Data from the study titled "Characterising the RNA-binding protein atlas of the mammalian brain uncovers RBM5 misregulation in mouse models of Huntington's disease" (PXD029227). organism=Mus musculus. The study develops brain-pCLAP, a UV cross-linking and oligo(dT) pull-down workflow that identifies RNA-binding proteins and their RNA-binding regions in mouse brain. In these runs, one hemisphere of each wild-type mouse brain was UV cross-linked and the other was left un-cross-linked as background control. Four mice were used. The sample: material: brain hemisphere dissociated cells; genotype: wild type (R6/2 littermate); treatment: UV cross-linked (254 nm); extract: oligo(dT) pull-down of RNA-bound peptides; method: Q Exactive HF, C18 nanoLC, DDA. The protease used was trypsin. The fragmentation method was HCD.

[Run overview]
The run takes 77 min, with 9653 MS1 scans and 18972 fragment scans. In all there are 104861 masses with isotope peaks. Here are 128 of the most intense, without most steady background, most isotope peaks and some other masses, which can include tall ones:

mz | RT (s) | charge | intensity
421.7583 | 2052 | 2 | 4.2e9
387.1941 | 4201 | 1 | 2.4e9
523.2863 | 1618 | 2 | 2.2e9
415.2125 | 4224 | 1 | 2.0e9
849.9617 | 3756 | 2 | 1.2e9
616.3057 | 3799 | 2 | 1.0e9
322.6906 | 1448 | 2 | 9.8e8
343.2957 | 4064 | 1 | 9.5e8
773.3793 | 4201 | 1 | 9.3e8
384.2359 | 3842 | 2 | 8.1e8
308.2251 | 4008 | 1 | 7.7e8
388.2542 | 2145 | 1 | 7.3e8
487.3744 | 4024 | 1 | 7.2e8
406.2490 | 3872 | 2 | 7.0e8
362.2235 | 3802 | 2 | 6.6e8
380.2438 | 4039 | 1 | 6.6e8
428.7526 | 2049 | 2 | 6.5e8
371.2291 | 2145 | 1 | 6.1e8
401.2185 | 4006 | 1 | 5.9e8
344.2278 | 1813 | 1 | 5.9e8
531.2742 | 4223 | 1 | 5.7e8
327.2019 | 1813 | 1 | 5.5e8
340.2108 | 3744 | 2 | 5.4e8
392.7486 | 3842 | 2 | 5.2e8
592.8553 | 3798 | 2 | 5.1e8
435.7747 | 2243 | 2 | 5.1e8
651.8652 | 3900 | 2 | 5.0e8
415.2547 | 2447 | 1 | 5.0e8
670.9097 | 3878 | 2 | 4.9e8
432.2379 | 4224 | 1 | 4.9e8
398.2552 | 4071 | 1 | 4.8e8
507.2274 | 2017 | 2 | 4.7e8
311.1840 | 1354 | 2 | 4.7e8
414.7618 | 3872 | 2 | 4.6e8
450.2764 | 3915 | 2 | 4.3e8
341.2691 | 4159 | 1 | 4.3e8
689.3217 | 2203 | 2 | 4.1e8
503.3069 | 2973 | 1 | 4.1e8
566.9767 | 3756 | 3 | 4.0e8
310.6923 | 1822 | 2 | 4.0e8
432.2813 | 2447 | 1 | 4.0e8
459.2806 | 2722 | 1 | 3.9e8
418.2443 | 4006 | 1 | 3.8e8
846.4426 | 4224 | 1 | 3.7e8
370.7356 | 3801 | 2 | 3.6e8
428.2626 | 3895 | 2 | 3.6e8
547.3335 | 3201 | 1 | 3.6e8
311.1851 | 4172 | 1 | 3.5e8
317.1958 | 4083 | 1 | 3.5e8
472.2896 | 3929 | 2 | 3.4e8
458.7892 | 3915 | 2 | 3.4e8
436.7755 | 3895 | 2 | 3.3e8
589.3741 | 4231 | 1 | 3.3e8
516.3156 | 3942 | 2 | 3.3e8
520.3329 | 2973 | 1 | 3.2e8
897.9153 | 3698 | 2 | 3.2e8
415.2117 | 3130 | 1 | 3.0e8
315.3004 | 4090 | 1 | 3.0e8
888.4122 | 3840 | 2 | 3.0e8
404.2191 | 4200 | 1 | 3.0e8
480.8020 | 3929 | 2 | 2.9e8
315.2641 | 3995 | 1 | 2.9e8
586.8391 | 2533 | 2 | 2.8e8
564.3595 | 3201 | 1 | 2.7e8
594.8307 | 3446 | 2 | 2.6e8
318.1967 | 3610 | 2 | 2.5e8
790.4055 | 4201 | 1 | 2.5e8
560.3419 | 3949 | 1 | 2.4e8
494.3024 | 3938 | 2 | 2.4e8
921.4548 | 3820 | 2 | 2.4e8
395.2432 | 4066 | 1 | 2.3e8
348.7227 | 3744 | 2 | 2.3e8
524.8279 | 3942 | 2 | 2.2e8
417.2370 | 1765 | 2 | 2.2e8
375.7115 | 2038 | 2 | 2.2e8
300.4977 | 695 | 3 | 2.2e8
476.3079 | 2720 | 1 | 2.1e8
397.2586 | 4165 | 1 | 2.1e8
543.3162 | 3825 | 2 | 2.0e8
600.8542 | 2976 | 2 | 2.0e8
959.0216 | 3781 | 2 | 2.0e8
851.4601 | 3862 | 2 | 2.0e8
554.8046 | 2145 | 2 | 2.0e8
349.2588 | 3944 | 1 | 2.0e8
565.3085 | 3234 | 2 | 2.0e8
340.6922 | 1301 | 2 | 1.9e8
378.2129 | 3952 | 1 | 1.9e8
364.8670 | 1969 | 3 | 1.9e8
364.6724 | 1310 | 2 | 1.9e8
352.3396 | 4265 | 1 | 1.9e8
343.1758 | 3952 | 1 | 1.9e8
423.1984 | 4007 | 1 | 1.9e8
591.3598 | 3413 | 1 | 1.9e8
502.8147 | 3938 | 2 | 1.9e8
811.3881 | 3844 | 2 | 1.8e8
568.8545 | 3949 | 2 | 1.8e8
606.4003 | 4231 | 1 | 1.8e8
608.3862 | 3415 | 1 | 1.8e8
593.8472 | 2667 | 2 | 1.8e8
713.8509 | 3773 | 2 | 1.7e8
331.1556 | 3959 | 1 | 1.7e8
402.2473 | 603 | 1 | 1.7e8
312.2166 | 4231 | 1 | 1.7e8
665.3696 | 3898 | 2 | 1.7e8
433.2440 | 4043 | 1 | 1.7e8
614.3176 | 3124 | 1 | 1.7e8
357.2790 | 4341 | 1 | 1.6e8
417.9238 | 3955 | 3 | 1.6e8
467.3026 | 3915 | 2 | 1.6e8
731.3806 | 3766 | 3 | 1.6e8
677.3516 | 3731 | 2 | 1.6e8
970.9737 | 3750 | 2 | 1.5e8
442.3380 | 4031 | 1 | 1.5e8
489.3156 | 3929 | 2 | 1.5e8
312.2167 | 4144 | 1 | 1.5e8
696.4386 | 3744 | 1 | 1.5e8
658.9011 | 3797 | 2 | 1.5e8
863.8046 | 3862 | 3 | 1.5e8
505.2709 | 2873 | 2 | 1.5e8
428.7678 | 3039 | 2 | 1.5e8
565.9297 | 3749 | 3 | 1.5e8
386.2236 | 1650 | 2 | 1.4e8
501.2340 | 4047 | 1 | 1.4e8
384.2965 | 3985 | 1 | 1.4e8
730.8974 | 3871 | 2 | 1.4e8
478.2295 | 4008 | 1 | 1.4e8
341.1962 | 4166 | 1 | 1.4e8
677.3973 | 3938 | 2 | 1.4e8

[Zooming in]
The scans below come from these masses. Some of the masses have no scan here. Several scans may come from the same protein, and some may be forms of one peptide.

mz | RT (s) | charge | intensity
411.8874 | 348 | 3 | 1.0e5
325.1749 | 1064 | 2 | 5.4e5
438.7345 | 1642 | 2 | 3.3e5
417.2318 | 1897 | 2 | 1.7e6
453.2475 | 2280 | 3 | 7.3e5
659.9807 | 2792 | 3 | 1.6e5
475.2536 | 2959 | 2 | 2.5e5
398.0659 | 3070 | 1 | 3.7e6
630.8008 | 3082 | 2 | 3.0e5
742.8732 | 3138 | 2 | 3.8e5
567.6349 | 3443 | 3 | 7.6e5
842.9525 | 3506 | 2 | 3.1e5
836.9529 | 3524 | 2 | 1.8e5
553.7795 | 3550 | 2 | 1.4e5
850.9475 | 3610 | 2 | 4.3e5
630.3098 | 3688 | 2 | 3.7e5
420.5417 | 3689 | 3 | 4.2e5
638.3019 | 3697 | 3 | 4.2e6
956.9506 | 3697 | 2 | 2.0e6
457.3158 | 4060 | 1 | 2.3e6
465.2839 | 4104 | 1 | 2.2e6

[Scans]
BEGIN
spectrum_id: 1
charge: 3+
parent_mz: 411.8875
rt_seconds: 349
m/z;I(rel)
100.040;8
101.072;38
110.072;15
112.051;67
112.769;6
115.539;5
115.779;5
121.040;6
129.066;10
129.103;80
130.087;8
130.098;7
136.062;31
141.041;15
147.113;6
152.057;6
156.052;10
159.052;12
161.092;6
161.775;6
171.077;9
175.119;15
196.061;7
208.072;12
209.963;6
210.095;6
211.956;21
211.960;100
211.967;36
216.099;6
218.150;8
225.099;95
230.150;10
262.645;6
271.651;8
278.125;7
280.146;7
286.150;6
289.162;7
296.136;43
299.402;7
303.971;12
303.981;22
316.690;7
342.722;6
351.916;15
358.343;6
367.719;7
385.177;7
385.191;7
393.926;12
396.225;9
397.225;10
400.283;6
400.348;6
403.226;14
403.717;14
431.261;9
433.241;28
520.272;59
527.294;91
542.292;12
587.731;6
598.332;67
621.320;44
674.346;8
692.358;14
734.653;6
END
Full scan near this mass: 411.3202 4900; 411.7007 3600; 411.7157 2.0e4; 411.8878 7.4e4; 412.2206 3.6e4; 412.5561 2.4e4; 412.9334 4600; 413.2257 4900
Candidate peptides: {"KTPSQATSSQAK": 0.99}
Marked peaks:
- 147.113: y_1 +K
- 218.150: y_2 +A
- 433.241: y_4 +SQ
- 520.272: y_5 +S
- 621.320: y_6 +T
- 692.358: y_7 +A
- 230.150: b_2 +KT
- 542.292: b_5 +PSQ
- 271.651: b_5^2
- 129.103: y_1-H2O
- 130.087: y_1-NH3
- 674.346: y_7-H2O
- 396.225: b_4-H2O
- 262.645: b_5-H2O^2
- 101.072: imm. Q

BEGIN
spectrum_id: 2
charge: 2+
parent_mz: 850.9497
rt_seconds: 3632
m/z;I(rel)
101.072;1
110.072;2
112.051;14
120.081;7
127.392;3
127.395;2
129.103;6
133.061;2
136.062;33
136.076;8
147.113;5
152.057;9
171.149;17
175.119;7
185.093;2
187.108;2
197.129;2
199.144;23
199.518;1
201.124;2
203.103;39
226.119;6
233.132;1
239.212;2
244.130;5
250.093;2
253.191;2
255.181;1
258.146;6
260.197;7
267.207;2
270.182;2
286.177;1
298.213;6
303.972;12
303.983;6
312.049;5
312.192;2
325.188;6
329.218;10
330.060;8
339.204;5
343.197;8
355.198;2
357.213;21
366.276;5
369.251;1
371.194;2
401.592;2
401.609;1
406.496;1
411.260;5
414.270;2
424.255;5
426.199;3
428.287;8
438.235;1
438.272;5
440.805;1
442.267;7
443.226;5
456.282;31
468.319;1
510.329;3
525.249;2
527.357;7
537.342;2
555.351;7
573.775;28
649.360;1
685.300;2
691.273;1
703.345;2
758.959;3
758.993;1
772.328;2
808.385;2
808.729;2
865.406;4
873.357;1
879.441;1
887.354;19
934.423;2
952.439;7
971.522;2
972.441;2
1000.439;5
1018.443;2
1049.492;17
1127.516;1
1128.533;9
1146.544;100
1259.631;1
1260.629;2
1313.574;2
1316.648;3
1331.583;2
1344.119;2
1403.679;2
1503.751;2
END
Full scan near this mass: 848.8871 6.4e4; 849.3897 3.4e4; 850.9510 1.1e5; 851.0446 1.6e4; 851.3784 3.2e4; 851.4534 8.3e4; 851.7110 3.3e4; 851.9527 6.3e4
Candidate peptides: {"VVVSGLPPSGSW(diox)QDLK": 0.85}
Marked peaks:
- 147.113: y_1 +K
- 260.197: y_2 +L
- 808.385: y_6
- 865.406: y_7 +G
- 952.439: y_8 +S
- 1049.492: y_9 +P
- 525.249: y_9^2
- 1146.544: y_10 +P
- 573.775: y_10^2
- 1259.631: y_11 +L
- 1316.648: y_12 +G
- 1403.679: y_13 +S
- 199.144: b_2 +VV
- 298.213: b_3 +V
- 442.267: b_5 +SG
- 555.351: b_6 +L
- 129.103: y_1-H2O
- 357.213: y_3-H2O
- 703.345: y_5-H2O
- 934.423: y_8-H2O
- 1128.533: y_10-H2O
- 424.255: b_5-H2O
- 537.342: b_6-H2O
- 171.149: a_2
- 414.270: a_5
- 527.357: a_6
- 185.093: internal PS
- 187.108: internal VS
- 226.119: internal VSG-H2O
- 244.130: internal VSG
- 258.146: internal SGL
- 286.177: internal VVS
- 343.197: internal VVSG
- 355.198: internal SGLP
- 426.199: internal PPSGS
- 101.072: imm. Q
- 1260.629: y_11 13C

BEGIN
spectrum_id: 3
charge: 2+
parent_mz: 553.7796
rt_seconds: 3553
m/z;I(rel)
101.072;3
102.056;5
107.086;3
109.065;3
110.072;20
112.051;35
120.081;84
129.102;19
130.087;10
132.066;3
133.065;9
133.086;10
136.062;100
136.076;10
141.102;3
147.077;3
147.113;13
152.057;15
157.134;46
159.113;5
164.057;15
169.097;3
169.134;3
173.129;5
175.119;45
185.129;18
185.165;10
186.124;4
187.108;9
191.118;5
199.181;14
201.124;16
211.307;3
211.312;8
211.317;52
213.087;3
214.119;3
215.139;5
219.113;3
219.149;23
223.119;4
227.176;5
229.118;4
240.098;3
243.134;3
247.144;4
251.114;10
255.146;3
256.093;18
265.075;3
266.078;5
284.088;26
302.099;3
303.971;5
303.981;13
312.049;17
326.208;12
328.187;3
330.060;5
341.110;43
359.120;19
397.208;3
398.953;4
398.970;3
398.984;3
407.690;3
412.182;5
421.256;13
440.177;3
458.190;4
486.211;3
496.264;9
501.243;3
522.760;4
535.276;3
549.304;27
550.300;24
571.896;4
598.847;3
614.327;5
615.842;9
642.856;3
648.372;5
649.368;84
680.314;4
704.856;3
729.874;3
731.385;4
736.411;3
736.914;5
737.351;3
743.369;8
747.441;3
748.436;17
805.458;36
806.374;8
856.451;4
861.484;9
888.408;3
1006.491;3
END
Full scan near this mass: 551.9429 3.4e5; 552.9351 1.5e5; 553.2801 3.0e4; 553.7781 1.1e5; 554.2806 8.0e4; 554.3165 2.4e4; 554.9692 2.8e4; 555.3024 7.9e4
Candidate peptides: {"(fo)-DGTGVVEFVR": 0.80}
Marked peaks:
- 175.119: y_1 +R
- 421.256: y_3 +FV
- 550.300: y_4 +E
- 649.368: y_5 +V
- 748.436: y_6 +V
- 805.458: y_7 +G
- 302.099: b_3 +(fo)-DGT
- 359.120: b_4 +G
- 458.190: b_5 +V
- 284.088: b_3-H2O
- 341.110: b_4-H2O
- 440.177: b_5-H2O
- 328.187: internal VVE
- 102.056: imm. E
- 120.081: imm. F

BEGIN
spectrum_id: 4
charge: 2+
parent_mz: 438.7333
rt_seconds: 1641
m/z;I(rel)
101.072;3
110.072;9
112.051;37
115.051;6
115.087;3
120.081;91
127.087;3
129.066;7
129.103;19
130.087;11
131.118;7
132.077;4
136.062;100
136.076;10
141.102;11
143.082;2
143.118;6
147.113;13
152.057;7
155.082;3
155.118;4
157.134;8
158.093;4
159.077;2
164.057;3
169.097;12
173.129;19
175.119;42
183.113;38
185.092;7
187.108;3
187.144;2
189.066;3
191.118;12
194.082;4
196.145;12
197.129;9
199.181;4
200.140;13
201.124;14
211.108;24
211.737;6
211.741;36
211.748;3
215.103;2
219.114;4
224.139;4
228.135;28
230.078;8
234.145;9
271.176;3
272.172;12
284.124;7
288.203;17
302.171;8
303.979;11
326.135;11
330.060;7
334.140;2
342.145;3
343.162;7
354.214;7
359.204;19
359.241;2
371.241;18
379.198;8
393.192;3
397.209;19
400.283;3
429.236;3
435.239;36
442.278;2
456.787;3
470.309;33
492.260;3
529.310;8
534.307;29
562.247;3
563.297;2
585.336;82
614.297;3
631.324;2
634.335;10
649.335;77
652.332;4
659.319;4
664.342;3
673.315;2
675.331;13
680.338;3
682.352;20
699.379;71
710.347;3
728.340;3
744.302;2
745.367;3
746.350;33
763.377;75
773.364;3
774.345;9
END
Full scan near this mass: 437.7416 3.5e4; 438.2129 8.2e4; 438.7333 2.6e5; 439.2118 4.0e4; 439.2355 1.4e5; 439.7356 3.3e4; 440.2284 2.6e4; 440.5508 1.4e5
Candidate peptides: {"LNDVM(ox)LR": 0.99}
Marked peaks:
- 175.119: y_1 +R
- 288.203: y_2 +L
- 435.239: y_3 +M(ox)
- 534.307: y_4 +V
- 649.335: y_5 +D
- 763.377: y_6 +N
- 228.135: b_2 +LN
- 343.162: b_3 +D
- 158.093: y_1-NH3
- 271.176: y_2-NH3
- 371.241: y_3-CH4SO
- 470.309: y_4-CH4SO
- 585.336: y_5-CH4SO
- 631.324: y_5-H2O
- 699.379: y_6-CH4SO
- 745.367: y_6-H2O
- 746.350: y_6-NH3
- 211.108: b_2-NH3
- 326.135: b_3-NH3
- 200.140: a_2

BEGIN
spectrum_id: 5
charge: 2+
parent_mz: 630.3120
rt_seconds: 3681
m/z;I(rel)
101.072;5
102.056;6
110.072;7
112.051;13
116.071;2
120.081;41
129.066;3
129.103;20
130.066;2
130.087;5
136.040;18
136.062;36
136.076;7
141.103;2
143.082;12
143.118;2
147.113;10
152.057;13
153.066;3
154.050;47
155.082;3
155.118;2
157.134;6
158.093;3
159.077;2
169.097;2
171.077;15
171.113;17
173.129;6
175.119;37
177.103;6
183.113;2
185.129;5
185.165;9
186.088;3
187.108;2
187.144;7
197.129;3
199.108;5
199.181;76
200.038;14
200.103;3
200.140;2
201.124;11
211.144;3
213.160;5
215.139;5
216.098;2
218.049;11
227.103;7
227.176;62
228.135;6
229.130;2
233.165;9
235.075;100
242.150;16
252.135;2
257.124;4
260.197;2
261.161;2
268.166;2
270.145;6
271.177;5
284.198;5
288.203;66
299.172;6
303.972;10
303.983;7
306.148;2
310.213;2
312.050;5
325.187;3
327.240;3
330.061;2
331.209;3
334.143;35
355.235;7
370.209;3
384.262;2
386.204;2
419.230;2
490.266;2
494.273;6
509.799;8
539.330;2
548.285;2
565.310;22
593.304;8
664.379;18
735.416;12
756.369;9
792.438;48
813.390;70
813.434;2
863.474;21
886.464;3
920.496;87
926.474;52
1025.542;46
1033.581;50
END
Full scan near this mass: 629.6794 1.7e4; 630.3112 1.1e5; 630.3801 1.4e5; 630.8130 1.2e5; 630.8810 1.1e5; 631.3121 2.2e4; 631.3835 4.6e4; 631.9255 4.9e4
Candidate peptides: {"SM(ox)VLGYW(kyn)DIR": 0.90}
Marked peaks:
- 175.119: y_1 +R
- 288.203: y_2 +I
- 593.304: y_4 +W(kyn)D
- 756.369: y_5 +Y
- 813.390: y_6 +G
- 926.474: y_7 +L
- 1025.542: y_8 +V
- 235.075: b_2 +SM(ox)
- 334.143: b_3 +V
- 158.093: y_1-NH3
- 271.177: y_2-NH3
- 386.204: y_3-NH3
- 171.077: b_2-CH4SO
- 270.145: b_3-CH4SO
- 306.148: a_3
- 136.076: imm. Y

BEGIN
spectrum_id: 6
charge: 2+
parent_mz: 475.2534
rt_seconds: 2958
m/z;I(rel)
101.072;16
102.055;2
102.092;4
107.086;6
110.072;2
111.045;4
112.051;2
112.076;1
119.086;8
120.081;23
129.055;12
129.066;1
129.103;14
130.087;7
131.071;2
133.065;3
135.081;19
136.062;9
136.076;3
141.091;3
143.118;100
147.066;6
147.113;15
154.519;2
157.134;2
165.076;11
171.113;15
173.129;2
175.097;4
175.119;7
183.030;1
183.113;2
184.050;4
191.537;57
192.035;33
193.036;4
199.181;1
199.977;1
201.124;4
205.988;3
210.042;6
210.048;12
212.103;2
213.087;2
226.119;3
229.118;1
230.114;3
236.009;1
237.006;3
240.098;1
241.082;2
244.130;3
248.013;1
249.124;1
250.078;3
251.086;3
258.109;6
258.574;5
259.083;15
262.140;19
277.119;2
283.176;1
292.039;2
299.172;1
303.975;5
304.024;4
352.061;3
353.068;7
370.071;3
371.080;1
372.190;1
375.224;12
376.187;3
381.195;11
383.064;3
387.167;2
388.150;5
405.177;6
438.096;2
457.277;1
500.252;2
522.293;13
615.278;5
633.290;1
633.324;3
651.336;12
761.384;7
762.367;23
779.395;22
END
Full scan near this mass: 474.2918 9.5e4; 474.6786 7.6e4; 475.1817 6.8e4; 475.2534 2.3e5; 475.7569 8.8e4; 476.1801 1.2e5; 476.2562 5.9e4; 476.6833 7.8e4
Candidate peptides: {"GIQEFLDK": 0.99}
Marked peaks:
- 147.113: y_1 +K
- 262.140: y_2 +D
- 375.224: y_3 +L
- 522.293: y_4 +F
- 651.336: y_5 +E
- 779.395: y_6 +Q
- 171.113: b_2 +GI
- 299.172: b_3 +Q
- 129.103: y_1-H2O
- 130.087: y_1-NH3
- 244.130: y_2-H2O
- 633.324: y_5-H2O
- 761.384: y_6-H2O
- 762.367: y_6-NH3
- 381.195: y_6-H2O^2
- 143.118: a_2
- 201.124: internal LD-CO
- 229.118: internal LD
- 230.114: internal QE-CO
- 240.098: internal QE-H2O
- 249.124: internal EF-CO
- 258.109: internal QE
- 277.119: internal EF
- 376.187: internal FLD
- 387.167: internal QEF-H2O
- 405.177: internal QEF
- 101.072: imm. Q
- 102.055: imm. E
- 120.081: imm. F

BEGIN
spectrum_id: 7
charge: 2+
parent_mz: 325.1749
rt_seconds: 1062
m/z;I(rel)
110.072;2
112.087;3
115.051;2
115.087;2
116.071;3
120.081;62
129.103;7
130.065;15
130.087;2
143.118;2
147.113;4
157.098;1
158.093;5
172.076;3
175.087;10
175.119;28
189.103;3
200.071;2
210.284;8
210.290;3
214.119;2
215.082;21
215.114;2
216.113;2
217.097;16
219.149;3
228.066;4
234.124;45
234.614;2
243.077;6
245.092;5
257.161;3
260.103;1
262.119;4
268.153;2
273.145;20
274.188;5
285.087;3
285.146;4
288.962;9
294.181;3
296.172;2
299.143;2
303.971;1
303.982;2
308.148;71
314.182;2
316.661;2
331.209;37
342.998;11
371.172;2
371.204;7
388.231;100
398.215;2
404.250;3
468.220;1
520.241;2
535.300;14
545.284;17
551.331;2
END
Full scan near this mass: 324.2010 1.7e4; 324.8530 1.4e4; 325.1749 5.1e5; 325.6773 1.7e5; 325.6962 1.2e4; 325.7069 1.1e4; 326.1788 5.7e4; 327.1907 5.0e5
Candidate peptides: {"GGFGGVR": 0.98}
Marked peaks:
- 175.119: y_1 +R
- 274.188: y_2 +V
- 331.209: y_3 +G
- 388.231: y_4 +G
- 535.300: y_5 +F
- 268.153: y_5^2
- 115.051: b_2 +GG
- 262.119: b_3 +F
- 158.093: y_1-NH3
- 257.161: y_2-NH3
- 314.182: y_3-NH3
- 371.204: y_4-NH3
- 234.124: a_3
- 316.661: prec-NH3^2
- 129.103: internal GV-CO
- 157.098: internal GV
- 214.119: internal GGV
- 112.087: imm. R-NH3
- 120.081: imm. F

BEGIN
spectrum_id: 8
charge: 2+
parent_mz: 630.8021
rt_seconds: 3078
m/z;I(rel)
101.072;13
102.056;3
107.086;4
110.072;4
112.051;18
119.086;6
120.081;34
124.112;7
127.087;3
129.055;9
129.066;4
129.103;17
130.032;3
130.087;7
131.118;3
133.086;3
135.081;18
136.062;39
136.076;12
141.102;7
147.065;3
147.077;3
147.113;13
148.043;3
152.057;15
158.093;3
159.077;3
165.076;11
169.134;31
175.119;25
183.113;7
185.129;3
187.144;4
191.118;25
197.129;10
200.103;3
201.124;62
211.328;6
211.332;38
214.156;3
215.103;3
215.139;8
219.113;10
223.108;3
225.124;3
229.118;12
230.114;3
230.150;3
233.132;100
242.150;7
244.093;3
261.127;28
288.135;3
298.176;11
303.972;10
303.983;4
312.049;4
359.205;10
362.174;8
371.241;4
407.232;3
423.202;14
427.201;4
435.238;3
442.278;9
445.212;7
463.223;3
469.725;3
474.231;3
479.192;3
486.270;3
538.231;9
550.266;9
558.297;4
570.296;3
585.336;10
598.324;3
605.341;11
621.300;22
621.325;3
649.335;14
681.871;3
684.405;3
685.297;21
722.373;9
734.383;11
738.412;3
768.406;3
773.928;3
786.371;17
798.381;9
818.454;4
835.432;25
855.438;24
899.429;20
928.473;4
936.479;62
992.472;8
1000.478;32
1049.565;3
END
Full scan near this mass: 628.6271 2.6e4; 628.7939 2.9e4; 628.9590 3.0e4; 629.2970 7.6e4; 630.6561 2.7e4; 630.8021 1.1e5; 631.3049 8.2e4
Candidate peptides: {"M(ox)ITTLFDTM(ox)R": 0.99}
Marked peaks:
- 175.119: y_1 +R
- 423.202: y_3 +TM(ox)
- 538.231: y_4 +D
- 685.297: y_5 +F
- 798.381: y_6 +L
- 899.429: y_7 +T
- 1000.478: y_8 +T
- 261.127: b_2 +M(ox)I
- 362.174: b_3 +T
- 463.223: b_4 +T
- 158.093: y_1-NH3
- 359.205: y_3-CH4SO
- 474.231: y_4-CH4SO
- 621.300: y_5-CH4SO
- 734.383: y_6-CH4SO
- 835.432: y_7-CH4SO
- 936.479: y_8-CH4SO
- 1049.565: y_9-CH4SO
- 197.129: b_2-CH4SO
- 298.176: b_3-CH4SO
- 445.212: b_4-H2O
- 558.297: b_5-H2O
- 233.132: a_2
- 120.081: imm. F
Probably mixed in: LQQTQAQVDEVVDIM(ox)R [z=3] - b_2 242.150, y_3 435.238, y_4 550.266, y_5 649.335, y_8 992.472

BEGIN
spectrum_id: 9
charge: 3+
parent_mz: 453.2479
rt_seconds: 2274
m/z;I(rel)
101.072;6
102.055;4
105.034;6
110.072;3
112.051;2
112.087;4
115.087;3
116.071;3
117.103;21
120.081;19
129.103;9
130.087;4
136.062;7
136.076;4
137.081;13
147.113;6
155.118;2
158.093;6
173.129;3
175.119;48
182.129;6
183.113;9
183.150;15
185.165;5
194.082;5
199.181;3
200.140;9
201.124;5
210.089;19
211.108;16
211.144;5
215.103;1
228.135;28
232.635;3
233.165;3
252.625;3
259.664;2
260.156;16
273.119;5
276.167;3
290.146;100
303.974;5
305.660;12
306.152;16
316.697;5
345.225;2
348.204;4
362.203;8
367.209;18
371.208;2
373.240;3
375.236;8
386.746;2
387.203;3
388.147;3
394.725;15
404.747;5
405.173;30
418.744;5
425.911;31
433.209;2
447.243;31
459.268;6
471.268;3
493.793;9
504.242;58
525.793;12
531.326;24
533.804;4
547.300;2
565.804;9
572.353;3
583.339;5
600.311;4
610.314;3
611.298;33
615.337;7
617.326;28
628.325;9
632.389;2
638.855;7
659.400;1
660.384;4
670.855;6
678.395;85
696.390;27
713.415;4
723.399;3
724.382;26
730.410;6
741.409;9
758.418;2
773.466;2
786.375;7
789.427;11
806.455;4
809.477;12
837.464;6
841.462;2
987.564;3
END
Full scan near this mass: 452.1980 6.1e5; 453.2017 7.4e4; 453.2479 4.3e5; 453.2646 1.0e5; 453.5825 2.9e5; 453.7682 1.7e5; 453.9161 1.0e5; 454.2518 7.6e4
Candidate peptides: {"QVRPM(ox)LLVDDR": 0.99}
Marked peaks:
- 175.119: y_1 +R
- 290.146: y_2 +D
- 405.173: y_3 +D
- 504.242: y_4 +V
- 252.625: y_4^2
- 617.326: y_5 +L
- 730.410: y_6 +L
- 565.804: y_9^2 +RPM(ox)
- 615.337: y_10^2 +V
- 228.135: b_2 +QV
- 628.325: b_5 +RPM(ox)
- 741.409: b_6 +L
- 371.208: b_6^2
- 158.093: y_1-NH3
- 273.119: y_2-NH3
- 388.147: y_3-NH3
- 533.804: y_9-CH4SO^2
- 583.339: y_10-CH4SO^2
- 211.108: b_2-NH3
- 367.209: b_3-NH3
- 232.635: b_4-NH3^2
- 610.314: b_5-H2O
- 611.298: b_5-NH3
- 305.660: b_5-H2O^2
- 306.152: b_5-NH3^2
- 723.399: b_6-H2O
- 724.382: b_6-NH3
- 362.203: b_6-H2O^2
- 837.464: b_7-NH3
- 418.744: b_7-H2O^2
- 525.793: b_9-H2O^2
- 101.072: a_1
- 200.140: a_2
- 713.415: a_6
- 447.243: prec-H2O^3
- 215.103: internal VD
- 471.268: internal PM(ox)LL
- 112.087: imm. R-NH3

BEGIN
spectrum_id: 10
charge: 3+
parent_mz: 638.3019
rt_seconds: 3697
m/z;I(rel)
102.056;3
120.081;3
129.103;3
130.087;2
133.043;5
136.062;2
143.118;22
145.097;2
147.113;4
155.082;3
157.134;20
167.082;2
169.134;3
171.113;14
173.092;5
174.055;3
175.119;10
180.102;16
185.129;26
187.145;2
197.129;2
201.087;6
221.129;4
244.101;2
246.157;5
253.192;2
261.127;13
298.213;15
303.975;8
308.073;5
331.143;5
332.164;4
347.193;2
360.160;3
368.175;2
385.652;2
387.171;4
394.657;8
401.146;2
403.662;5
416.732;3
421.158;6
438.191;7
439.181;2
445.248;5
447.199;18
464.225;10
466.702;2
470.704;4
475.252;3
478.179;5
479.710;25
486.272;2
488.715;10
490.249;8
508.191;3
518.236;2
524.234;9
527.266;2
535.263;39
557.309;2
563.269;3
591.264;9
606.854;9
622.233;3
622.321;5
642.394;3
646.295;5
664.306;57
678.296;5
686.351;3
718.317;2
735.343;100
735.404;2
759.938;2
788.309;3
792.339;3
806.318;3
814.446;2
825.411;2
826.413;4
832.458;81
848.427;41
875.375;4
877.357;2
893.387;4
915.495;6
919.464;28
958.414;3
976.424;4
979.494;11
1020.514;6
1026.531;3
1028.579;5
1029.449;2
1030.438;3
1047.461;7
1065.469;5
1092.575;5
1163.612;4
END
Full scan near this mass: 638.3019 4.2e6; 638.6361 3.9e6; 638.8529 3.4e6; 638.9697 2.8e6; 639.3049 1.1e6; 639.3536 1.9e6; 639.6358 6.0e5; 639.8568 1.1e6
Candidate peptides: {"AVC(cam)M(ox)LSNTTAIAEAW(diox)AR": 0.90}
Marked peaks:
- 175.119: y_1 +R
- 246.157: y_2 +A
- 464.225: y_3 +W(diox)
- 535.263: y_4 +A
- 664.306: y_5 +E
- 735.343: y_6 +A
- 368.175: y_6^2
- 848.427: y_7 +I
- 919.464: y_8 +A
- 1020.514: y_9 +T
- 171.113: b_2 +AV
- 331.143: b_3 +C(cam)
- 478.179: b_4 +M(ox)
- 591.264: b_5 +L
- 678.296: b_6 +S
- 792.339: b_7 +N
- 893.387: b_8 +T
- 1065.469: b_10 +TA
- 447.199: y_3-NH3
- 518.236: y_4-NH3
- 646.295: y_5-H2O
- 718.317: y_6-NH3
- 527.266: b_5-CH4SO
- 875.375: b_8-H2O
- 976.424: b_9-H2O
- 1047.461: b_10-H2O
- 143.118: a_2
- 563.269: a_5
- 145.097: internal TA-CO
- 155.082: internal TA-H2O
- 157.134: internal AI-CO
- 173.092: internal TA
- 185.129: internal AI
- 201.087: internal AE
- 261.127: internal M(ox)L
- 308.073: internal C(cam)M(ox)
- 421.158: internal C(cam)M(ox)L
- 508.191: internal C(cam)M(ox)LS
- 102.056: imm. E
- 133.043: imm. C(cam)

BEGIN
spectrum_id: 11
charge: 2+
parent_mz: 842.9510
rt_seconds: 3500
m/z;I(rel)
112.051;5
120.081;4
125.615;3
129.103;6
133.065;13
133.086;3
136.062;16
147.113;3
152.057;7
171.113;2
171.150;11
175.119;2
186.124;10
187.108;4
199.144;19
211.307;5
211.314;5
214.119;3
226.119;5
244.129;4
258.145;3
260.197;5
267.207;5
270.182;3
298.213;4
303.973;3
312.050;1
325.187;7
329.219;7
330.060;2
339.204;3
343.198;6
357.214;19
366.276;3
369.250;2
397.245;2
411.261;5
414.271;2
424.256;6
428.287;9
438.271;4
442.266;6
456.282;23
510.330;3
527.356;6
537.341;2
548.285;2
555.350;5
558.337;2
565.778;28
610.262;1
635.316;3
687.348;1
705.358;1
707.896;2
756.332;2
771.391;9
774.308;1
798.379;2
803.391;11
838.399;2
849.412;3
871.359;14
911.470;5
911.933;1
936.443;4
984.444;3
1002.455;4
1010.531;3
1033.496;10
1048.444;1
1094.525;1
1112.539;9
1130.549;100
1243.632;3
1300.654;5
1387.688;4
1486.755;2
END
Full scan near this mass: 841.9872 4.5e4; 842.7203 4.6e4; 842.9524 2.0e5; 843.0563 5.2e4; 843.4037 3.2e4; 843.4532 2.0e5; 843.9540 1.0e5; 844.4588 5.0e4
Relative to scan 2, the neutral mass is about 16.00 Da lighter. Shared peaks include that scan's b_2, b_3, b_5, b_6, y_1 and y_2. Moved by the same mass, divided by the ion's charge: scan 2's y_7 to 849.412, y_8 to 936.443, y_9 to 1033.496, y_10 to 1130.549, y_10^2 to 565.778.
Candidate peptides: {"VVVSGLPPSGSW(ox)QDLK": 0.70}
Marked peaks:
- 147.113: y_1 +K
- 260.197: y_2 +L
- 705.358: y_5 +W(ox)QD
- 849.412: y_7 +GS
- 936.443: y_8 +S
- 1033.496: y_9 +P
- 1130.549: y_10 +P
- 565.778: y_10^2
- 1243.632: y_11 +L
- 1300.654: y_12 +G
- 1387.688: y_13 +S
- 1486.755: y_14 +V
- 199.144: b_2 +VV
- 298.213: b_3 +V
- 442.266: b_5 +SG
- 555.350: b_6 +L
- 129.103: y_1-H2O
- 357.214: y_3-H2O
- 687.348: y_5-H2O
- 1112.539: y_10-H2O
- 424.256: b_5-H2O
- 537.341: b_6-H2O
- 171.150: a_2
- 414.271: a_5
- 527.356: a_6
- 171.113: internal GL
- 187.108: internal VS
- 226.119: internal VSG-H2O
- 244.129: internal VSG
- 258.145: internal SGL
- 343.198: internal VVSG

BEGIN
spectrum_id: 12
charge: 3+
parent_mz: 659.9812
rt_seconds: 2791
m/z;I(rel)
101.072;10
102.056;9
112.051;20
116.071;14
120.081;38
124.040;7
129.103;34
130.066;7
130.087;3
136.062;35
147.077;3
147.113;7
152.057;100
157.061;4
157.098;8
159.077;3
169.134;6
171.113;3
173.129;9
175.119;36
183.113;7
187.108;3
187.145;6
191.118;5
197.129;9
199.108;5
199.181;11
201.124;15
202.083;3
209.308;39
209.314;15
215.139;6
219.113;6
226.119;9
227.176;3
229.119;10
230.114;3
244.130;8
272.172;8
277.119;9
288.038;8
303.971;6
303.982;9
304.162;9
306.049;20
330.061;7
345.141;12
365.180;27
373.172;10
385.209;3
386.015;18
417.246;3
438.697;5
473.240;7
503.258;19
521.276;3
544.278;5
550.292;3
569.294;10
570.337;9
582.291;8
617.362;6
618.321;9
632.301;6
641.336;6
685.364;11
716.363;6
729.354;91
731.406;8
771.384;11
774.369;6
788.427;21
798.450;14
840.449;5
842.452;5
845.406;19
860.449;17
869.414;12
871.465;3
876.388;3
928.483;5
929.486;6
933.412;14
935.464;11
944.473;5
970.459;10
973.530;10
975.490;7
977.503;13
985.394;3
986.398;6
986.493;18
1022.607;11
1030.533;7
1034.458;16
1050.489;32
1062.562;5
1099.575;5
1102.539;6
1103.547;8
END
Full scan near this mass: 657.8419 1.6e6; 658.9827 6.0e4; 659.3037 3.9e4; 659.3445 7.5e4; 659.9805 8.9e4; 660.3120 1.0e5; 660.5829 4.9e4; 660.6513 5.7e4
Candidate peptides: {"DKEPVFEVTGM(ox)PENVDR": 0.99}
Marked peaks:
- 175.119: y_1 +R
- 503.258: y_4 +NVD
- 632.301: y_5 +E
- 729.354: y_6 +P
- 365.180: y_6^2
- 876.388: y_7 +M(ox)
- 438.697: y_7^2
- 933.412: y_8 +G
- 1034.458: y_9 +T
- 244.130: b_2 +DK
- 373.172: b_3 +E
- 569.294: b_5 +PV
- 716.363: b_6 +F
- 845.406: b_7 +E
- 944.473: b_8 +V
- 1102.539: b_10 +TG
- 869.414: y_8-CH4SO
- 970.459: y_9-CH4SO
- 226.119: b_2-H2O
- 473.240: internal EPVF
- 102.056: imm. E
- 120.081: imm. F
- 1103.547: b_10 13C
Probably mixed in: GVIDM(ox)GNSLIER [z=2] - b_2 157.098, y_2 304.162, b_4 385.209, y_3 417.246, y_5 617.362, y_6 731.406, y_7 788.427, y_8 935.464, y_9 1050.489

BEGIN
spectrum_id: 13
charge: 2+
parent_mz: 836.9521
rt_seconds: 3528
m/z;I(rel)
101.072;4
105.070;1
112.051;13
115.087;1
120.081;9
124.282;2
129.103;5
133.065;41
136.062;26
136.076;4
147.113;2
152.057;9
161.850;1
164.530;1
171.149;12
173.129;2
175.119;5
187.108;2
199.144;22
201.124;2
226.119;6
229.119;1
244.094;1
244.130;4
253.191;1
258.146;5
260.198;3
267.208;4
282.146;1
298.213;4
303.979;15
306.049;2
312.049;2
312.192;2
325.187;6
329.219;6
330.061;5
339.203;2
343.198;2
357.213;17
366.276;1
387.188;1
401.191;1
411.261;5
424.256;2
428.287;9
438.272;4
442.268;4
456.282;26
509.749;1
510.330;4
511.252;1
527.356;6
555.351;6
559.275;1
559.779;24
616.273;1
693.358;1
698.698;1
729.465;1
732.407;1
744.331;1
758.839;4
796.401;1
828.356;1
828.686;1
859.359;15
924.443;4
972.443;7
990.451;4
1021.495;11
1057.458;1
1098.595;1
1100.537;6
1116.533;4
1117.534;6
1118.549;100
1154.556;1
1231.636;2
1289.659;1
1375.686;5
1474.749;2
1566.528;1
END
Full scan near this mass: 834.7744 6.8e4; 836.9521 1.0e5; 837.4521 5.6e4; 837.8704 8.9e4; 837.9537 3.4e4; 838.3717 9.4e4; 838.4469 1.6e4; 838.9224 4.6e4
Against scan 2, this peptide measures about 28.00 Da lighter. The peaks in common include that scan's b_2, b_3, b_5, b_6, y_1 and y_2. Moved by the same mass, divided by the ion's charge: that scan's y_8 to 924.443, y_9 to 1021.495, y_9^2 to 511.252, y_10 to 1118.549, y_10^2 to 559.779.
Candidate peptides: {"VVVSGLPPSGSW(kyn)QDLK": 0.85}
Marked peaks:
- 147.113: y_1 +K
- 260.198: y_2 +L
- 693.358: y_5 +W(kyn)QD
- 924.443: y_8 +SGS
- 1021.495: y_9 +P
- 511.252: y_9^2
- 1118.549: y_10 +P
- 559.779: y_10^2
- 1231.636: y_11 +L
- 1375.686: y_13 +SG
- 1474.749: y_14 +V
- 199.144: b_2 +VV
- 298.213: b_3 +V
- 442.268: b_5 +SG
- 555.351: b_6 +L
- 129.103: y_1-H2O
- 357.213: y_3-H2O
- 1100.537: y_10-H2O
- 424.256: b_5-H2O
- 171.149: a_2
- 527.356: a_6
- 187.108: internal VS
- 201.124: internal DL-CO
- 226.119: internal VSG-H2O
- 229.119: internal DL
- 244.094: internal QD
- 244.130: internal VSG
- 258.146: internal SGL
- 282.146: internal PPS
- 343.198: internal VVSG
- 616.273: internal PPSGSW(kyn)
- 101.072: imm. Q

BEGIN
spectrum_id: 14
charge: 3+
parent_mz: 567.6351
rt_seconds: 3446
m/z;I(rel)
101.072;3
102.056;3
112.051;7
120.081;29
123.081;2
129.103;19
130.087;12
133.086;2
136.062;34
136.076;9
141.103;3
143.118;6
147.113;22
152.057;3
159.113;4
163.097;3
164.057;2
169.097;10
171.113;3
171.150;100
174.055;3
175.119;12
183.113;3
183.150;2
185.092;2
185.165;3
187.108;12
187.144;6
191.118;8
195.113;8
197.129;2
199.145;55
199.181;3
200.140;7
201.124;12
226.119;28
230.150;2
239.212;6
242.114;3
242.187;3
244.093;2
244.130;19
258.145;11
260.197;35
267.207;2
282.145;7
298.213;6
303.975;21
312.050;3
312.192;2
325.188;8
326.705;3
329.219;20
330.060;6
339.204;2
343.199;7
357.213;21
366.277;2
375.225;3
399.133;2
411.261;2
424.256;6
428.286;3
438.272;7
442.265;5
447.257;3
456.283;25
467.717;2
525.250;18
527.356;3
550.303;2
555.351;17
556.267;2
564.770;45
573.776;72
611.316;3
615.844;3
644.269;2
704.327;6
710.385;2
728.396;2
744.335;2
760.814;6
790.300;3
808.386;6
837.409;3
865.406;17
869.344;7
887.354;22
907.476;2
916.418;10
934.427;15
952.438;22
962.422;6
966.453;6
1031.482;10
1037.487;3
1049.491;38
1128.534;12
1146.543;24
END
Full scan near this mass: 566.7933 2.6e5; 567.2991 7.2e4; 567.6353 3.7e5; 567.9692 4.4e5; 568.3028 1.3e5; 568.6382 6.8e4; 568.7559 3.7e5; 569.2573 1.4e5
Same neutral mass as scan 2, at another charge, but 3 min earlier. Shared peaks include that scan's y_2, y_6, y_7, y_8, y_9, y_9^2, y_10 and y_10^2.
Candidate peptides: {"VVVSGLPPSGSW(diox)QDLK": 0.85}
Marked peaks:
- 147.113: y_1 +K
- 260.197: y_2 +L
- 375.225: y_3 +D
- 808.386: y_6 +SW(diox)Q
- 865.406: y_7 +G
- 952.438: y_8 +S
- 1049.491: y_9 +P
- 525.250: y_9^2
- 1146.543: y_10 +P
- 573.776: y_10^2
- 199.145: b_2 +VV
- 298.213: b_3 +V
- 442.265: b_5 +SG
- 555.351: b_6 +L
- 129.103: y_1-H2O
- 130.087: y_1-NH3
- 242.187: y_2-H2O
- 357.213: y_3-H2O
- 704.327: y_5-NH3
- 934.427: y_8-H2O
- 467.717: y_8-H2O^2
- 1031.482: y_9-H2O
- 1128.534: y_10-H2O
- 564.770: y_10-H2O^2
- 424.256: b_5-H2O
- 171.150: a_2
- 527.356: a_6
- 143.118: internal GL-CO
- 159.113: internal VS-CO
- 169.097: internal VS-H2O
- 171.113: internal GL
- 185.092: internal PS
- 187.108: internal VS
- 195.113: internal PP
- 226.119: internal VSG-H2O
- 242.114: internal PSG
- 244.093: internal QD
- 244.130: internal VSG
- 258.145: internal SGL
- 282.145: internal PPS
- 343.199: internal VVSG
- 644.269: internal PPSGSW(diox)
- 101.072: imm. Q

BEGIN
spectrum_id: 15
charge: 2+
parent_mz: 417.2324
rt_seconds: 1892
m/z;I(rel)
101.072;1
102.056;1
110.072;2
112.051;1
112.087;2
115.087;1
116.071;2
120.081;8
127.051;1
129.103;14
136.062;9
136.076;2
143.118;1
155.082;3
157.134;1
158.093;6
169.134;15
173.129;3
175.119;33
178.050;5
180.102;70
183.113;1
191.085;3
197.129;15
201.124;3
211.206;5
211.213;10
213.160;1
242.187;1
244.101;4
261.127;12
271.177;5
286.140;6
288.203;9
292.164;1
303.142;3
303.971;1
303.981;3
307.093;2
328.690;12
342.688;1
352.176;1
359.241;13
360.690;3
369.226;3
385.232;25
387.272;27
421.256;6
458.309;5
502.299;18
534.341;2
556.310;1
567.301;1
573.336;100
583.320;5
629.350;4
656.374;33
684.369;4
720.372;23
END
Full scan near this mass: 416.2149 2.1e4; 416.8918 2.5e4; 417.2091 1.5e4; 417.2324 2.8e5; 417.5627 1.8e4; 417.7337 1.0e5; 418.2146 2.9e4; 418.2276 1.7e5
Candidate peptides: {"LM(ox)ADVLR": 0.99}
Marked peaks:
- 175.119: y_1 +R
- 288.203: y_2 +L
- 387.272: y_3 +V
- 502.299: y_4 +D
- 573.336: y_5 +A
- 720.372: y_6 +M(ox)
- 360.690: y_6^2
- 261.127: b_2 +LM(ox)
- 158.093: y_1-NH3
- 271.177: y_2-NH3
- 556.310: y_5-NH3
- 656.374: y_6-CH4SO
- 328.690: y_6-CH4SO^2
- 352.176: y_6-NH3^2
- 197.129: b_2-CH4SO
- 385.232: prec-CH4SO^2
- 213.160: internal VL
- 286.140: internal ADV
- 112.087: imm. R-NH3

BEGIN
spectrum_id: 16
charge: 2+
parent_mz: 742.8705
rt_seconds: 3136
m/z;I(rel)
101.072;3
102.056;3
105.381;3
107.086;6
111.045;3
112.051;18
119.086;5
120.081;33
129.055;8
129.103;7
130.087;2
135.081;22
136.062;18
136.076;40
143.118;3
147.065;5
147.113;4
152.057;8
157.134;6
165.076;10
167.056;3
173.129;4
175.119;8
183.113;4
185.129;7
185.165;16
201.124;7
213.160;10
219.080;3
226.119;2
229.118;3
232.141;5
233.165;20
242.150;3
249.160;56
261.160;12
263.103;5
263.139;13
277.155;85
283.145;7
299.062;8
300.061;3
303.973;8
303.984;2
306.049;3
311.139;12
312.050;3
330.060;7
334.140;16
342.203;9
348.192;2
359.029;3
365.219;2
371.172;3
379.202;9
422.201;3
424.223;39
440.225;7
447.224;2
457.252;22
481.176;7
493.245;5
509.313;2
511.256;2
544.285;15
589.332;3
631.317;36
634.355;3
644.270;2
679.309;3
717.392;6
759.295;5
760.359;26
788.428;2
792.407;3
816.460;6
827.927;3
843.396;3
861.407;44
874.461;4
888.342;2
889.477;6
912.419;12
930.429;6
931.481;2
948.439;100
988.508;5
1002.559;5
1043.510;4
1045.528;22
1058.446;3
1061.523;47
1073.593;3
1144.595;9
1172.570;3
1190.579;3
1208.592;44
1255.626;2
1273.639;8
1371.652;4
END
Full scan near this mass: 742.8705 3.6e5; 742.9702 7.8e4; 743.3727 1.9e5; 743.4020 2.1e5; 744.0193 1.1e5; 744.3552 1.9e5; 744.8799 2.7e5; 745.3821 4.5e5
Candidate peptides: {"IYFLSTESSPQGR": 0.99}
Marked peaks:
- 175.119: y_1 +R
- 232.141: y_2 +G
- 457.252: y_4 +PQ
- 544.285: y_5 +S
- 631.317: y_6 +S
- 760.359: y_7 +E
- 861.407: y_8 +T
- 948.439: y_9 +S
- 1061.523: y_10 +L
- 1208.592: y_11 +F
- 1371.652: y_12 +Y
- 277.155: b_2 +IY
- 424.223: b_3 +F
- 440.225: y_4-NH3
- 843.396: y_8-H2O
- 422.201: y_8-H2O^2
- 930.429: y_9-H2O
- 1043.510: y_10-H2O
- 1190.579: y_11-H2O
- 249.160: a_2
- 173.129: internal LS-CO
- 183.113: internal LS-H2O
- 201.124: internal LS
- 226.119: internal PQ
- 233.165: internal FL-CO
- 261.160: internal FL
- 283.145: internal YF-CO
- 311.139: internal YF
- 348.192: internal FLS
- 511.256: internal YFLS
- 101.072: imm. Q
- 102.056: imm. E
- 120.081: imm. F
- 136.076: imm. Y

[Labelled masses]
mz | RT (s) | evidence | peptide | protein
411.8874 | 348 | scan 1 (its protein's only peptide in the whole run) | KTPSQATSSQAK | Mboat7 (rests on one peptide)
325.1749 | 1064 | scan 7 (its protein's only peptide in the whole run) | GGFGGVR | Spata17 (rests on one peptide)
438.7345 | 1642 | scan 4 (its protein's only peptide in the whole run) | LNDVM(ox)LR | Grid1 (rests on one peptide)
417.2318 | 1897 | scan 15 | LM(ox)ADVLR | Itpka
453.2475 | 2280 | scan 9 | QVRPM(ox)LLVDDR | Hdhd2
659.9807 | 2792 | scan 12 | DKEPVFEVTGM(ox)PENVDR | Mex3c (or a close relative)
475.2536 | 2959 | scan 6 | GIQEFLDK | Grid2
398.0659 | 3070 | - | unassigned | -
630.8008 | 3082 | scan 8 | M(ox)ITTLFDTM(ox)R | Grid2
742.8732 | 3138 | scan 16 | IYFLSTESSPQGR | Dpp10
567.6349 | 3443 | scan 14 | VVVSGLPPSGSW(diox)QDLK | Srsf1
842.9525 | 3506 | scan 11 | VVVSGLPPSGSW(ox)QDLK (uncertain) | Srsf1, if the peptide is right
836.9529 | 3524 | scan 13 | VVVSGLPPSGSW(kyn)QDLK | Srsf1
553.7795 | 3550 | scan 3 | (fo)-DGTGVVEFVR (uncertain) | Srsf1, if the peptide is right
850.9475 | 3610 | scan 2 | VVVSGLPPSGSW(diox)QDLK | Srsf1
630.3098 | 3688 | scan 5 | SM(ox)VLGYW(kyn)DIR | Gstm5
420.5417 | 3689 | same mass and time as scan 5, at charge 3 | SM(ox)VLGYW(kyn)DIR | Gstm5
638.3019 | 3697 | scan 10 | AVC(cam)M(ox)LSNTTAIAEAW(diox)AR | Tuba4a (or a close relative)
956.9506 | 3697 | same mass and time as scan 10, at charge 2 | AVC(cam)M(ox)LSNTTAIAEAW(diox)AR | Tuba4a (or a close relative)
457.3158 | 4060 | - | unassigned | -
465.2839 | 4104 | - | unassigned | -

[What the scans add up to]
- Scans 6 and 8: 2 peptides of Glutamate receptor ionotropic, delta-2 (Grid2, Q61625). These scans cover residues 180-187 and 207-216 of its 1007 residues.